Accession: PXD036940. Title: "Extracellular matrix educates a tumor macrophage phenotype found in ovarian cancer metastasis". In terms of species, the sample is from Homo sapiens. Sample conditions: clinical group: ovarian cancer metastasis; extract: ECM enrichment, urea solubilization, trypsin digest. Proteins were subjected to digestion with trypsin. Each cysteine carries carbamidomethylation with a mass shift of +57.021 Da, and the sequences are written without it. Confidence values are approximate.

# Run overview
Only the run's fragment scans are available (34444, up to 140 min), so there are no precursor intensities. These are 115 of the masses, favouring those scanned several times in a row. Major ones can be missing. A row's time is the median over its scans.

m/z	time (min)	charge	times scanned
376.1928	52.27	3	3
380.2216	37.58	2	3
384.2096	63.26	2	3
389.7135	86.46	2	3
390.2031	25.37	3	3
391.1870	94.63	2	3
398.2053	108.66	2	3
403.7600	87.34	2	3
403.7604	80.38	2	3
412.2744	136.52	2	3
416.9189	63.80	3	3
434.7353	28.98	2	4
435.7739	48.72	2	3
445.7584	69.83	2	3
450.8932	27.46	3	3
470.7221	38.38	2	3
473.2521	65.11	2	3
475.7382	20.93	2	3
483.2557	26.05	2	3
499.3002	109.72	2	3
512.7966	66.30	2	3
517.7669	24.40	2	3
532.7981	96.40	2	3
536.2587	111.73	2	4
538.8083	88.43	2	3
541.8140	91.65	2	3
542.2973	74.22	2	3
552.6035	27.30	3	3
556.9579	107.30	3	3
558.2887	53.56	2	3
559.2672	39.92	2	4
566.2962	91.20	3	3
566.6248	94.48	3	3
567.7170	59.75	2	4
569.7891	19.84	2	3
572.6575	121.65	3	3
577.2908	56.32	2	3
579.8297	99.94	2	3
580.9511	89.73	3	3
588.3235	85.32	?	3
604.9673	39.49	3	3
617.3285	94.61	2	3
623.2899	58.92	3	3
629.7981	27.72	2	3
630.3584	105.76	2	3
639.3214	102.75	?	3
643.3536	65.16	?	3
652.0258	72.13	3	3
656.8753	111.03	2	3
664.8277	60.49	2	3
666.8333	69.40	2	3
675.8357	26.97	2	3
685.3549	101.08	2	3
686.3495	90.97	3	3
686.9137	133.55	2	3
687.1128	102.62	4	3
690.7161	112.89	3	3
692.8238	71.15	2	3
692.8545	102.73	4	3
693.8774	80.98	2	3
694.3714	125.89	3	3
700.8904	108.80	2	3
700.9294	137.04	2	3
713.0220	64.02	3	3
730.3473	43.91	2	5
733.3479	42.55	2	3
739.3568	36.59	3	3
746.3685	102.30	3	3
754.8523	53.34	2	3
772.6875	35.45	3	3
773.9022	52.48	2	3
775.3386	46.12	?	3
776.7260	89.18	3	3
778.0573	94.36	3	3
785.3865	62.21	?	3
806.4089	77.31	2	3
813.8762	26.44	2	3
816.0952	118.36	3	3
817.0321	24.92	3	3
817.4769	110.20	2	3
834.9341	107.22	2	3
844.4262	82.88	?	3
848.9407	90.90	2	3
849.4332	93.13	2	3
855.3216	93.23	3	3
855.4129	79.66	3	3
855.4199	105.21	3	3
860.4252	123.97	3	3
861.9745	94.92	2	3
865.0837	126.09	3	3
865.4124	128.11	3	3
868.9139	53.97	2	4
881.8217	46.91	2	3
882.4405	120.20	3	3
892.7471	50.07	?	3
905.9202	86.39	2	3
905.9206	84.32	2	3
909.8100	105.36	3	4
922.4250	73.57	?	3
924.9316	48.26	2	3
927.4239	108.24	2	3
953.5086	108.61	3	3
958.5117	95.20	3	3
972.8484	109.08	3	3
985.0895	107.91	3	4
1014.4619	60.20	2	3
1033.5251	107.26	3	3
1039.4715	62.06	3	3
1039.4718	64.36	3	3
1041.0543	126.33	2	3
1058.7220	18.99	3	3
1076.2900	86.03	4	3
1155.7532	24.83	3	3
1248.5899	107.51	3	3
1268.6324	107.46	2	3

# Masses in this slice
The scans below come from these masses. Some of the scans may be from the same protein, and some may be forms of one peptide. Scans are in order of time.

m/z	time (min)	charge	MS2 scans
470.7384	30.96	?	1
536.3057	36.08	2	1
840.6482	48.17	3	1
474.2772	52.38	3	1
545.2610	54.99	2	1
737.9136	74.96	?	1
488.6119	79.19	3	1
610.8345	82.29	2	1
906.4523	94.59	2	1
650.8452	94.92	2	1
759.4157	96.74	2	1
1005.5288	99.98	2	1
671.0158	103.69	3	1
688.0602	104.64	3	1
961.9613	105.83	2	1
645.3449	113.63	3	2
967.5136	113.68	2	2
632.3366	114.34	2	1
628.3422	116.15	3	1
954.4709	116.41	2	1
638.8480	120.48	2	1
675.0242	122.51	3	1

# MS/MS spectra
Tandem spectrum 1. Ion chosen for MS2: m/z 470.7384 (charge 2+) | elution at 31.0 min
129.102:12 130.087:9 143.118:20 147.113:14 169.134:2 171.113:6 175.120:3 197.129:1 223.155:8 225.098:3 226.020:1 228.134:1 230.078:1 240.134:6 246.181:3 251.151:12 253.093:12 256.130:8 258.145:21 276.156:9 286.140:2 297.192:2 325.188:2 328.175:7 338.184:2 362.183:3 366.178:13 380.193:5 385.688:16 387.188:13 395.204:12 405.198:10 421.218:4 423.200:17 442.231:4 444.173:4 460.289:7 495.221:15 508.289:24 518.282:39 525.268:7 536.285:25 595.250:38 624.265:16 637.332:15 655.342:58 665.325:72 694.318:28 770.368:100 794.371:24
Fragment ions:
| m/z | ion |
|---|---|
| 147.113 | y1 |
| 276.156 | y2 |
| 405.198 | y3 |
| 518.282 | y4 |
| 655.342 | y5 |
| 328.175 | y5(2+) |
| 770.368 | y6 |
| 385.688 | y6(2+) |
| 442.231 | y7(2+) |
| 171.113 | b2 |
| 286.140 | b3 |
| 423.200 | b4 |
| 536.285 | b5 |
| 665.325 | b6 |
| 794.371 | b7 |
| 129.102 | y1-H2O |
| 130.087 | y1-NH3 |
| 387.188 | y3-H2O |
| 637.332 | y5-H2O |
| 143.118 | a2 |
| 258.145 | a3 |
| 395.204 | a4 |
| 508.289 | a5 |
| 223.155 | internal HL-CO |
| 225.098 | internal DH-CO |
| 251.151 | internal HL |
| 253.093 | internal DH |
| 362.183 | internal HLE-H2O |
| 366.178 | internal LDH |
| 380.193 | internal HLE |
| 495.221 | internal DHLE |
Assignment: GLDHLEEK, 99%
Source protein: Perilipin-1 (PLIN1, O60240)

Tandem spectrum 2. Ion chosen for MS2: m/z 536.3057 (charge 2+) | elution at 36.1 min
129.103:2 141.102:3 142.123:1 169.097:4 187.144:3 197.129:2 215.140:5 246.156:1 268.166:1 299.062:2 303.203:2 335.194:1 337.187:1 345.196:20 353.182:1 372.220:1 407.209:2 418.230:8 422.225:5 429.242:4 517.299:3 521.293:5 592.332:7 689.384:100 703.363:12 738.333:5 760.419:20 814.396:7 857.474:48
Fragment ions:
| m/z | ion |
|---|---|
| 335.194 | y3 |
| 422.225 | y4 |
| 521.293 | y5 |
| 592.332 | y6 |
| 689.384 | y7 |
| 345.196 | y7(2+) |
| 760.419 | y8 |
| 857.474 | y9 |
| 429.242 | y9(2+) |
| 215.140 | b2 |
| 129.103 | y1-H2O |
| 197.129 | b2-H2O |
| 187.144 | a2 |
| 141.102 | internal PA-CO |
| 169.097 | internal PA |
| 268.166 | internal PAV |
| 337.187 | internal PAPA |
Assignment: LTPAPAVSSTK, 99%
Source protein: Perilipin-1 (PLIN1, O60240)

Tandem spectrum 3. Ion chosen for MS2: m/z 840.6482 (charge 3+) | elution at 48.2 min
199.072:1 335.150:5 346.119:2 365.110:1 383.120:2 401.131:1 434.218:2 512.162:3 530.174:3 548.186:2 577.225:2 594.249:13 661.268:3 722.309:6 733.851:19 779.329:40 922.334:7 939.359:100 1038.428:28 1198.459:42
Fragment ions:
| m/z | ion |
|---|---|
| 335.150 | y2 |
| 434.218 | y3 |
| 594.249 | y4 |
| 722.309 | y5 |
| 779.329 | y6 |
| 939.359 | y7 |
| 1038.428 | y8 |
| 1198.459 | y9 |
| 548.186 | b5 |
| 661.268 | b6 |
| 577.225 | y4-NH3 |
| 922.334 | y7-NH3 |
| 401.131 | b4-H2O |
| 530.174 | b5-H2O |
| 346.119 | internal CGQ |
Assignment: EN(deam)SSEICSNNGECVCGQCVCR, 90%
Source protein: Integrin beta-1 (ITGB1, P05556)

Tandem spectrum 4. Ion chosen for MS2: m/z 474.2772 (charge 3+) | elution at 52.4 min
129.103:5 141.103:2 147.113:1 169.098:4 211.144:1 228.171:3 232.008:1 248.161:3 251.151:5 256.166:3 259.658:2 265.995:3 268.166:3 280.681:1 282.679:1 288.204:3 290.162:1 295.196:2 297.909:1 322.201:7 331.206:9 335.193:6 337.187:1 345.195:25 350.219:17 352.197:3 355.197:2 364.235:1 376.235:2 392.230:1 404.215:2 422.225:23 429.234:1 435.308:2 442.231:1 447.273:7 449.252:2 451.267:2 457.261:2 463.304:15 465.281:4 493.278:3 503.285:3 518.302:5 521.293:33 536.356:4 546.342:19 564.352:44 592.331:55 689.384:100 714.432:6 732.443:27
Against scan 2, this peptide measures about 349.21 Da heavier. Recurring here: scan 2's y3, y4, y5, y6, y7 and y7(2+). Shifted by that mass: that scan's b2 to 564.352 (b5 here).
Fragment ions:
| m/z | ion |
|---|---|
| 147.113 | y1 |
| 248.161 | y2 |
| 335.193 | y3 |
| 422.225 | y4 |
| 521.293 | y5 |
| 592.331 | y6 |
| 689.384 | y7 |
| 345.195 | y7(2+) |
| 350.219 | b3 |
| 463.304 | b4 |
| 564.352 | b5 |
| 282.679 | b5(2+) |
| 331.206 | b6(2+) |
| 732.443 | b7 |
| 129.103 | y1-H2O |
| 404.215 | y4-H2O |
| 503.285 | y5-H2O |
| 546.342 | b5-H2O |
| 322.201 | b6-H2O(2+) |
| 714.432 | b7-H2O |
| 435.308 | a4 |
| 536.356 | a5 |
| 141.103 | internal PA-CO |
| 169.098 | internal PA |
| 251.151 | internal LH |
| 268.166 | internal PAV |
| 337.187 | internal PAPA |
| 352.197 | internal HLT |
| 355.197 | internal PAVS |
| 364.235 | internal LHL |
| 442.231 | internal PAVSS |
| 449.252 | internal HLTP |
| 465.281 | internal LHLT |
Assignment: VLHLTPAPAVSSTK, 99%
Source protein: Perilipin-1 (PLIN1, O60240)

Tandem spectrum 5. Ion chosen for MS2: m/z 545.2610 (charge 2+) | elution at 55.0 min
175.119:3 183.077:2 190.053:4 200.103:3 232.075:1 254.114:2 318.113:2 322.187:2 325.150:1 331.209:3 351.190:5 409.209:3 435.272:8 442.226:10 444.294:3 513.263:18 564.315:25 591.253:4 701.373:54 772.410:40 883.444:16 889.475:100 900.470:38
Fragment ions:
| m/z | ion |
|---|---|
| 175.119 | y1 |
| 322.187 | y2 |
| 435.272 | y3 |
| 564.315 | y4 |
| 701.373 | y5 |
| 351.190 | y5(2+) |
| 772.410 | y6 |
| 900.470 | y7 |
| 190.053 | b1 |
| 318.113 | b2 |
| 883.444 | y7-NH3 |
| 442.226 | y7-NH3(2+) |
| 254.114 | b2-CH4SO |
| 325.150 | b3-CH4SO |
| 591.253 | b5-CH4SO |
| 513.263 | precursor-CH4SO(2+) |
| 200.103 | internal QA |
Assignment: (ac)-M(ox)QAHELFR, 99%
Source protein: Long-chain-fatty-acid--CoA ligase 1 (ACSL1, P33121)

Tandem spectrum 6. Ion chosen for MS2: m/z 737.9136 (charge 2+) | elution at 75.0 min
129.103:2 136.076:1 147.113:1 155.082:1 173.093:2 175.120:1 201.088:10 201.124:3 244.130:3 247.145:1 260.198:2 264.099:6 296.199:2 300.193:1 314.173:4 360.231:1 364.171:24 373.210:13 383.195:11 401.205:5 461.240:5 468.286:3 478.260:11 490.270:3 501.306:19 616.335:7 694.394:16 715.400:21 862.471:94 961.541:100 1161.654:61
Fragment ions:
| m/z | ion |
|---|---|
| 147.113 | y1 |
| 373.210 | y3 |
| 501.306 | y4 |
| 616.335 | y5 |
| 715.400 | y6 |
| 862.471 | y7 |
| 961.541 | y8 |
| 1161.654 | y10 |
| 201.088 | b2 |
| 314.173 | b3 |
| 401.205 | b4 |
| 129.103 | y1-H2O |
| 383.195 | b4-H2O |
| 173.093 | a2 |
| 201.124 | internal LS |
| 244.130 | internal DK |
| 247.145 | internal VF |
| 300.193 | internal SLV |
| 360.231 | internal LVF |
| 461.240 | internal VFVD |
| 490.270 | internal FVDK |
Assignment: AELSLVFVDKPEK, 99%
Source protein: Long-chain-fatty-acid--CoA ligase 1 (ACSL1, P33121)

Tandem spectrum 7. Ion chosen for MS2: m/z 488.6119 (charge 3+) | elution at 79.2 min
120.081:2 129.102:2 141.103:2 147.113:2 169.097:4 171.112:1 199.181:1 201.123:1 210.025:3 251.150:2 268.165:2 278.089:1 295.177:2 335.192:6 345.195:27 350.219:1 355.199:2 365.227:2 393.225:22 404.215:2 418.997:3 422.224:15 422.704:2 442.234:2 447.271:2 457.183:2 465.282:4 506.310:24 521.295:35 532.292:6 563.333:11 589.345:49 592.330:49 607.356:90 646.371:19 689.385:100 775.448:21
Against scan 4, this peptide measures about 43.00 Da heavier. Recurring here: that scan's y1, y3, y4, y5, y6, y7 and y7(2+). Moved by the same mass: scan 4's b3 to 393.225, b4 to 506.310, b5 to 607.356, b7 to 775.448.
Fragment ions:
| m/z | ion |
|---|---|
| 147.113 | y1 |
| 335.192 | y3 |
| 422.224 | y4 |
| 521.295 | y5 |
| 592.330 | y6 |
| 689.385 | y7 |
| 345.195 | y7(2+) |
| 393.225 | b3 |
| 506.310 | b4 |
| 607.356 | b5 |
| 775.448 | b7 |
| 129.102 | y1-H2O |
| 404.215 | y4-H2O |
| 589.345 | b5-H2O |
| 295.177 | b5-H2O(2+) |
| 365.227 | a3 |
| 141.103 | internal PA-CO |
| 169.097 | internal PA |
| 171.112 | internal AV |
| 251.150 | internal LH |
| 268.165 | internal PAV |
| 355.199 | internal PAVS |
| 465.282 | internal LHLT |
Assignment: (carb)-VLHLTPAPAVSSTK, 85%
Source protein: Perilipin-1 (PLIN1, O60240)

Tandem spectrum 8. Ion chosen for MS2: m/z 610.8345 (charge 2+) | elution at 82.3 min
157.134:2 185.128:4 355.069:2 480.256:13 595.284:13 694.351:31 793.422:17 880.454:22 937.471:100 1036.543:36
Fragment ions:
| m/z | ion |
|---|---|
| 480.256 | y4 |
| 595.284 | y5 |
| 694.351 | y6 |
| 793.422 | y7 |
| 880.454 | y8 |
| 937.471 | y9 |
| 1036.543 | y10 |
| 185.128 | b2 |
| 157.134 | a2 |
Assignment: LAVGSVVDSAFR, 99%
Source protein: Podocan (PODN, Q7Z5L7)

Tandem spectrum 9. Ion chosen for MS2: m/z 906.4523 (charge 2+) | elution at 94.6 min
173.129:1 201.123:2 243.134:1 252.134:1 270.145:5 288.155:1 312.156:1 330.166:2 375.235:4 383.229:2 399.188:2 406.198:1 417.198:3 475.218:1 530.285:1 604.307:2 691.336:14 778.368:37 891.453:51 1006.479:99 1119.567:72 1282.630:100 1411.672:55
Fragment ions:
| m/z | ion |
|---|---|
| 375.235 | y3 |
| 604.307 | y5 |
| 691.336 | y6 |
| 778.368 | y7 |
| 891.453 | y8 |
| 1006.479 | y9 |
| 1119.567 | y10 |
| 1282.630 | y11 |
| 1411.672 | y12 |
| 201.123 | b2 |
| 288.155 | b3 |
| 530.285 | b5 |
| 270.145 | b3-H2O |
| 383.229 | b4-H2O |
| 173.129 | a2 |
| 243.134 | internal LE |
| 312.156 | internal SLE-H2O |
| 330.166 | internal SLE |
| 406.198 | internal LEY |
| 417.198 | internal SSLE |
Assignment: LSSLEYLDLSSNN(deam)LSR, 70%; else LSSLEYLDLSSN(deam)NLSR, 30%
Localization is not certain.
Source protein: Podocan (PODN, Q7Z5L7)

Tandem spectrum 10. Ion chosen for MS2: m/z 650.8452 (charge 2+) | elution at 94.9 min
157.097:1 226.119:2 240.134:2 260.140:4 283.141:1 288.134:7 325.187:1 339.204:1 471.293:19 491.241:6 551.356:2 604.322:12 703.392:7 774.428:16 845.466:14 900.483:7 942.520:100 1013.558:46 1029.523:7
Fragment ions:
| m/z | ion |
|---|---|
| 491.241 | y5 |
| 604.322 | y6 |
| 703.392 | y7 |
| 774.428 | y8 |
| 845.466 | y9 |
| 942.520 | y10 |
| 1013.558 | y11 |
| 288.134 | b2 |
| 260.140 | a2 |
| 240.134 | internal APA |
| 339.204 | internal PAAV |
Assignment: TWAPAAVLGMAGR, 99%
Source protein: Perilipin-1 (PLIN1, O60240)

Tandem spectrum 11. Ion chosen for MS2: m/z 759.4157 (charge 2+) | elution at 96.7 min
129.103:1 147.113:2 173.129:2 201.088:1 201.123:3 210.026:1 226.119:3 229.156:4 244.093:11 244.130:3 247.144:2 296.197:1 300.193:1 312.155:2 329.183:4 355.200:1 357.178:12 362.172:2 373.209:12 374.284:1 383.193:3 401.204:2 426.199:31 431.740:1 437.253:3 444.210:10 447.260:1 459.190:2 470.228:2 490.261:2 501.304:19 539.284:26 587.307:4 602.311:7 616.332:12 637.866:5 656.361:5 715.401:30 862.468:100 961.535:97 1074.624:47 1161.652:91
Relative to scan 6, the neutral mass is about 43.00 Da heavier. The peaks in common include scan 6's y1, y3, y4, y5, y6, y7, y8 and y10. Moved by the same mass: scan 6's b2 to 244.093, b3 to 357.178, b4 to 444.210.
Fragment ions:
| m/z | ion |
|---|---|
| 147.113 | y1 |
| 373.209 | y3 |
| 501.304 | y4 |
| 616.332 | y5 |
| 715.401 | y6 |
| 862.468 | y7 |
| 431.740 | y7(2+) |
| 961.535 | y8 |
| 1074.624 | y9 |
| 1161.652 | y10 |
| 637.866 | y11(2+) |
| 244.093 | b2 |
| 357.178 | b3 |
| 444.210 | b4 |
| 656.361 | b6 |
| 129.103 | y1-H2O |
| 355.200 | y3-H2O |
| 426.199 | b4-H2O |
| 539.284 | b5-H2O |
| 329.183 | a3 |
| 173.129 | internal LS-CO |
| 201.123 | internal LS |
| 244.130 | internal DK |
| 247.144 | internal VF |
| 300.193 | internal SLV |
| 362.172 | internal FVD |
| 447.260 | internal SLVF |
| 470.228 | internal DKPE |
Assignment: (carb)-AELSLVFVDKPEK, 90%
Source protein: Long-chain-fatty-acid--CoA ligase 1 (ACSL1, P33121)

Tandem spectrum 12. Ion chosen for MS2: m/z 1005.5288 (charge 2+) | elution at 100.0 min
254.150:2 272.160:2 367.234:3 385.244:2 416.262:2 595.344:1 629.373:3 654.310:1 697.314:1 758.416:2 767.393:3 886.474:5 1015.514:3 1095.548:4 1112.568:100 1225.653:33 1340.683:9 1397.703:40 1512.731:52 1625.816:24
Fragment ions:
| m/z | ion |
|---|---|
| 416.262 | y3 |
| 629.373 | y5 |
| 758.416 | y6 |
| 886.474 | y7 |
| 1015.514 | y8 |
| 1112.568 | y9 |
| 1225.653 | y10 |
| 1340.683 | y11 |
| 1397.703 | y12 |
| 1512.731 | y13 |
| 1625.816 | y14 |
| 272.160 | b3 |
| 385.244 | b4 |
| 1095.548 | y9-NH3 |
| 254.150 | b3-H2O |
| 367.234 | b4-H2O |
| 595.344 | b6-H2O |
| 767.393 | b8-H2O |
| 697.314 | internal PEQENV |
Assignment: GLTLLDGDLPEQENVLQR, 99%
Source protein: Perilipin-1 (PLIN1, O60240)

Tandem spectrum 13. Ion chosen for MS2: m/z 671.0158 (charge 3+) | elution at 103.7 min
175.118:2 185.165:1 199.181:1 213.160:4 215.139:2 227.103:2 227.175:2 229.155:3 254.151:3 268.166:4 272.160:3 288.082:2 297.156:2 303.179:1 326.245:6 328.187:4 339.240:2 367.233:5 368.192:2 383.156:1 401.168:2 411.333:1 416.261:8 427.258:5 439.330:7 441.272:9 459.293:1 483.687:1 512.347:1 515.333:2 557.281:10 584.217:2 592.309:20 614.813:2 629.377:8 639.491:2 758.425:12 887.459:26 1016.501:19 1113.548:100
Against scan 12, the neutral mass is about 0.98 Da heavier. Shared peaks include that scan's b3, y3, y5 and y6. Shifted by that mass: scan 12's y7 to 887.459, y8 to 1016.501, y9 to 1113.548.
Fragment ions:
| m/z | ion |
|---|---|
| 175.118 | y1 |
| 303.179 | y2 |
| 416.261 | y3 |
| 515.333 | y4 |
| 629.377 | y5 |
| 758.425 | y6 |
| 887.459 | y7 |
| 1016.501 | y8 |
| 1113.548 | y9 |
| 557.281 | y9(2+) |
| 272.160 | b3 |
| 254.151 | b3-H2O |
| 367.233 | b4-H2O |
| 185.165 | internal VL-CO |
| 199.181 | internal LL-CO |
| 213.160 | internal VL |
| 215.139 | internal LT |
| 227.103 | internal PE |
| 227.175 | internal LL |
| 288.082 | internal DGD |
| 401.168 | internal LDGD |
Assignment: GLTLLDGDLPEQ(deam)ENVLQR, 99%
Source protein: Perilipin-1 (PLIN1, O60240)

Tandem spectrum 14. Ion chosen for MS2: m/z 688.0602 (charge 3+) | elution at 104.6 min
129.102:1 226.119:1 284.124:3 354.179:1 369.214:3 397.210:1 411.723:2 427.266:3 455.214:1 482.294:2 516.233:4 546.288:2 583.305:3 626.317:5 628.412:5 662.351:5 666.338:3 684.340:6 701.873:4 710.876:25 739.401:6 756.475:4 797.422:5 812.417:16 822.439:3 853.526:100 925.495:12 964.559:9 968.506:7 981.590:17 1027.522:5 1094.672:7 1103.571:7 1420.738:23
Fragment ions:
| m/z | ion |
|---|---|
| 628.412 | y5 |
| 756.475 | y6 |
| 853.526 | y7 |
| 427.266 | y7(2+) |
| 981.590 | y8 |
| 1094.672 | y9 |
| 626.317 | b5 |
| 739.401 | b6 |
| 968.506 | b8 |
| 964.559 | y8-NH3 |
| 822.439 | b7-H2O |
| 411.723 | b7-H2O(2+) |
| 129.102 | a1 |
| 226.119 | internal QP |
| 354.179 | internal QPQ |
| 455.214 | internal PEDI |
Assignment: (carb)-LKPEDITQIQPQQLVLR, 35%
Source protein: Integrin beta-1 (ITGB1, P05556), if the peptide is right

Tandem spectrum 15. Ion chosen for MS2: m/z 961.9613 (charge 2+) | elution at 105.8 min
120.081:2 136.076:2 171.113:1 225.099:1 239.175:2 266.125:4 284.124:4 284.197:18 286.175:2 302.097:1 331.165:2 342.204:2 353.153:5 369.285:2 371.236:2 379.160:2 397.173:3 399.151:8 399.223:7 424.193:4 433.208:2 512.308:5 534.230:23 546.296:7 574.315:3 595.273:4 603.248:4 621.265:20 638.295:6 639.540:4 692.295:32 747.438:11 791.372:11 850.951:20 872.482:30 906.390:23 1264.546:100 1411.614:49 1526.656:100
Fragment ions:
| m/z | ion |
|---|---|
| 397.173 | y3 |
| 534.230 | y4 |
| 621.265 | y5 |
| 692.295 | y6 |
| 791.372 | y7 |
| 906.390 | y8 |
| 1264.546 | y11 |
| 1411.614 | y12 |
| 1526.656 | y13 |
| 171.113 | b2 |
| 284.197 | b3 |
| 512.308 | b5 |
| 379.160 | y3-H2O |
| 603.248 | y5-H2O |
| 225.099 | internal SH |
| 266.125 | internal HQ |
| 342.204 | internal ILD |
| 399.223 | internal GILD |
| 424.193 | internal ASHQ |
| 120.081 | F immonium |
| 136.076 | Y immonium |
Assignment: LGILDFTEQDVASHQSY, 99%
Source protein: Hematopoietic progenitor cell antigen CD34 (CD34, P28906)

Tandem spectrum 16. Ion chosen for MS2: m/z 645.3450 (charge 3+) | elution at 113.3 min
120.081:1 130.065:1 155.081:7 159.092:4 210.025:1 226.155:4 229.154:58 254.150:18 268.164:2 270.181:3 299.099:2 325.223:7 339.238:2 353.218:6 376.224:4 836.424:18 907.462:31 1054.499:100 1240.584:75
Fragment ions:
| m/z | ion |
|---|---|
| 229.154 | y2 |
| 836.424 | b8 |
| 907.462 | b9 |
| 1054.499 | b10 |
| 1240.584 | b11 |
| 155.081 | internal PG |
| 254.150 | internal PGV |
| 268.164 | internal IPG |
| 353.218 | internal PGVV |
| 159.092 | W immonium |
Assignment: ALEQGHTVAM(ox)WIPGVVPL, 85%
Source protein: Perilipin-1 (PLIN1, O60240)

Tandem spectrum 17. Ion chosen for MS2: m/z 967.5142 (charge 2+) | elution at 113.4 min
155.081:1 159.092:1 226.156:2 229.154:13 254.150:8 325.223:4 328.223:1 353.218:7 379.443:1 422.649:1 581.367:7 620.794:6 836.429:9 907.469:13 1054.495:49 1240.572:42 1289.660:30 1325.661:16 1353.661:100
Same neutral mass as scan 16, at another charge and at about the same time. Recurring here: scan 16's b8, b9, b10, b11 and y2.
Fragment ions:
| m/z | ion |
|---|---|
| 229.154 | y2 |
| 328.223 | y3 |
| 581.367 | y6 |
| 836.429 | b8 |
| 907.469 | b9 |
| 1054.495 | b10 |
| 1240.572 | b11 |
| 620.794 | b11(2+) |
| 1353.661 | b12 |
| 1289.660 | b12-CH4SO |
| 1325.661 | a12 |
| 155.081 | internal PG |
| 254.150 | internal PGV |
| 353.218 | internal PGVV |
| 159.092 | W immonium |
Assignment: ALEQGHTVAM(ox)WIPGVVPL, 80%; else ALEQGHTVAMW(ox)IPGVVPL, 10%
Localization is not certain.
Source protein: Perilipin-1 (PLIN1, O60240)

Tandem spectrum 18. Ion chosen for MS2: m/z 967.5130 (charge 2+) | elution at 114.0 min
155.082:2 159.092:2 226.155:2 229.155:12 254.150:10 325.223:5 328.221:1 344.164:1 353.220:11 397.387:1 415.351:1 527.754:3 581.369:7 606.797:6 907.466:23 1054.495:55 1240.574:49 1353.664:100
The same neutral mass as scan 16, at another charge. The peaks in common include that scan's b9, b10, b11 and y2.
Fragment ions:
| m/z | ion |
|---|---|
| 229.155 | y2 |
| 328.221 | y3 |
| 581.369 | y6 |
| 907.466 | b9 |
| 1054.495 | b10 |
| 527.754 | b10(2+) |
| 1240.574 | b11 |
| 1353.664 | b12 |
| 155.082 | internal PG |
| 254.150 | internal PGV |
| 353.220 | internal PGVV |
| 159.092 | W immonium |
Assignment: ALEQGHTVAM(ox)WIPGVVPL, 85%
Source protein: Perilipin-1 (PLIN1, O60240)

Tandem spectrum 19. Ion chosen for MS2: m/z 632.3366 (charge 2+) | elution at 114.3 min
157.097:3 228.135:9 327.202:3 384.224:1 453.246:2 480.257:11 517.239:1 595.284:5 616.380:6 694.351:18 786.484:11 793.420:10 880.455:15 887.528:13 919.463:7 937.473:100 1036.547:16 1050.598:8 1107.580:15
Compared with scan 8, this peptide measures about 43.00 Da heavier. Shared peaks include scan 8's y4, y5, y6, y7, y8, y9 and y10. Shifted by that mass: scan 8's b2 to 228.135.
Fragment ions:
| m/z | ion |
|---|---|
| 480.257 | y4 |
| 595.284 | y5 |
| 694.351 | y6 |
| 793.420 | y7 |
| 880.455 | y8 |
| 937.473 | y9 |
| 1036.547 | y10 |
| 1107.580 | y11 |
| 157.097 | b1 |
| 228.135 | b2 |
| 327.202 | b3 |
| 384.224 | b4 |
| 919.463 | y9-H2O |
| 453.246 | b5-H2O |
Assignment: (carb)-LAVGSVVDSAFR, 85%
Source protein: Podocan (PODN, Q7Z5L7)

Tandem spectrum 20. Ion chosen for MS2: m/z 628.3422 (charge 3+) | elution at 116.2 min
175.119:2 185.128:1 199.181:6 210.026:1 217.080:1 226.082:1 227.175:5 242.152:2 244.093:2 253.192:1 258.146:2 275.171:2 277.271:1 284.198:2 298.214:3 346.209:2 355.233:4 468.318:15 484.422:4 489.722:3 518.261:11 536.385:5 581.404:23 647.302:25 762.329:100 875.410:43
Fragment ions:
| m/z | ion |
|---|---|
| 275.171 | y2 |
| 346.209 | y3 |
| 518.261 | y5 |
| 647.302 | y6 |
| 762.329 | y7 |
| 875.410 | y8 |
| 227.175 | b2 |
| 298.214 | b3 |
| 468.318 | b5 |
| 581.404 | b6 |
| 258.146 | y2-NH3 |
| 199.181 | a2 |
| 185.128 | internal LA |
| 226.082 | internal NE-H2O |
| 242.152 | internal AIG |
| 244.093 | internal NE |
| 284.198 | internal IGL |
| 355.233 | internal LAIG |
Assignment: ILAIGLINEALDEGDAQK, 99%
Source protein: Ras GTPase-activating-like protein IQGAP1 (IQGAP1, P46940)

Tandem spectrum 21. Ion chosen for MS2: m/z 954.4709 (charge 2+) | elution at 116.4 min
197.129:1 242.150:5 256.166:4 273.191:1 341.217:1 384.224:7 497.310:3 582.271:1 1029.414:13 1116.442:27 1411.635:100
Fragment ions:
| m/z | ion |
|---|---|
| 582.271 | y4 |
| 1029.414 | y8 |
| 1116.442 | y9 |
| 1411.635 | y12 |
| 256.166 | b2 |
| 384.224 | b3 |
| 497.310 | b4 |
| 197.129 | internal PV |
| 242.150 | internal LQ |
Assignment: (carb)-VLQLPVVSGTCECFQK, 35%
Source protein: Perilipin-1 (PLIN1, O60240), if the peptide is right

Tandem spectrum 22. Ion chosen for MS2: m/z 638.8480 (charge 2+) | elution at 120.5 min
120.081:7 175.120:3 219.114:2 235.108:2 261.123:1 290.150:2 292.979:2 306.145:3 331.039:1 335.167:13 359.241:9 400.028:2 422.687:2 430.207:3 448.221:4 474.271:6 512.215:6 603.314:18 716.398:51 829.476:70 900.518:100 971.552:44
Fragment ions:
| m/z | ion |
|---|---|
| 175.120 | y1 |
| 359.241 | y3 |
| 474.271 | y4 |
| 603.314 | y5 |
| 716.398 | y6 |
| 829.476 | y7 |
| 900.518 | y8 |
| 971.552 | y9 |
| 306.145 | b3 |
| 448.221 | b5 |
| 430.207 | b5-H2O |
| 219.114 | internal AF |
| 290.150 | internal AFA |
| 120.081 | F immonium |
Assignment: SAFAALLEDALR, 99%
Source protein: Multimerin-2 (MMRN2, Q9H8L6)

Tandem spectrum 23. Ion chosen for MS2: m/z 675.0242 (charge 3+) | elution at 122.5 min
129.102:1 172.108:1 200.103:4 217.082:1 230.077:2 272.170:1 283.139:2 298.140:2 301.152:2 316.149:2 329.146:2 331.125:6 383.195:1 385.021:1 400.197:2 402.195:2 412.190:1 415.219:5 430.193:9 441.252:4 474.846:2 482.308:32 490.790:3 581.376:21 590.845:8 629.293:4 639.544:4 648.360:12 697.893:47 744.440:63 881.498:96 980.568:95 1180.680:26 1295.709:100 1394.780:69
Fragment ions:
| m/z | ion |
|---|---|
| 272.170 | y2 |
| 482.308 | y4 |
| 581.376 | y5 |
| 744.440 | y6 |
| 881.498 | y7 |
| 441.252 | y7(2+) |
| 980.568 | y8 |
| 490.790 | y8(2+) |
| 1180.680 | y10 |
| 590.845 | y10(2+) |
| 1295.709 | y11 |
| 648.360 | y11(2+) |
| 1394.780 | y12 |
| 697.893 | y12(2+) |
| 200.103 | b2 |
| 301.152 | b3 |
| 629.293 | b6 |
| 283.139 | b3-H2O |
| 172.108 | a2 |
| 217.082 | internal TD |
| 230.077 | internal DN |
| 298.140 | internal VTD-H2O |
| 316.149 | internal VTD |
| 329.146 | internal DNV |
| 331.125 | internal TDN |
| 400.197 | internal VHY |
| 415.219 | internal VVDT |
| 430.193 | internal VTDN |
Assignment: (carb)-GVTDNVVDTVVHYVPLPR, 85%
Source protein: Perilipin-1 (PLIN1, O60240)

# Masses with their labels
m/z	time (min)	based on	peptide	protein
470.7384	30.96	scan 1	GLDHLEEK	PLIN1
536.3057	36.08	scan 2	LTPAPAVSSTK	PLIN1
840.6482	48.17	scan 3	EN(deam)SSEICSNNGECVCGQCVCR	ITGB1
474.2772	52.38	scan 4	VLHLTPAPAVSSTK	PLIN1
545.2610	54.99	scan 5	(ac)-M(ox)QAHELFR	ACSL1
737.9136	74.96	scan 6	AELSLVFVDKPEK	ACSL1
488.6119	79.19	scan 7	(carb)-VLHLTPAPAVSSTK	PLIN1
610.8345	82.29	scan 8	LAVGSVVDSAFR	PODN
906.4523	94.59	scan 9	LSSLEYLDLSSNN(deam)LSR (site uncertain)	PODN
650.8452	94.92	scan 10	TWAPAAVLGMAGR	PLIN1
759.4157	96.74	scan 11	(carb)-AELSLVFVDKPEK	ACSL1
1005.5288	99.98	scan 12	GLTLLDGDLPEQENVLQR	PLIN1
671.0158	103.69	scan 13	GLTLLDGDLPEQ(deam)ENVLQR	PLIN1
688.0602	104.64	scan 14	(carb)-LKPEDITQIQPQQLVLR (only a guess)	ITGB1, if the peptide is right
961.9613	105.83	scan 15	LGILDFTEQDVASHQSY	CD34
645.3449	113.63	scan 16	ALEQGHTVAM(ox)WIPGVVPL	PLIN1
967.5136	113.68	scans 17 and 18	ALEQGHTVAM(ox)WIPGVVPL	PLIN1
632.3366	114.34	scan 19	(carb)-LAVGSVVDSAFR	PODN
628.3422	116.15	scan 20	ILAIGLINEALDEGDAQK	IQGAP1
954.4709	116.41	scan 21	(carb)-VLQLPVVSGTCECFQK (only a guess)	PLIN1, if the peptide is right
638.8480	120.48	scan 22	SAFAALLEDALR	MMRN2
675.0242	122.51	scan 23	(carb)-GVTDNVVDTVVHYVPLPR	PLIN1

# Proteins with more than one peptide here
- Scans 1, 2, 4, 7, 10, 12, 13, 16, 17, 18 and 23: 7 peptides of Perilipin-1 (PLIN1, O60240). These scans cover residues 6-23, 94-101, 240-257, 351-377 and 389-406 of its 522 residues. Scan 21 may belong here too.
- Scans 5, 6 and 11: 2 peptides of Long-chain-fatty-acid--CoA ligase 1 (ACSL1, P33121). These scans cover residues 1-8 and 193-205 of its 698 residues.
- Scans 8, 9 and 19: 2 peptides of Podocan (PODN, Q7Z5L7). These scans cover residues 287-302 and 558-569 of its 613 residues.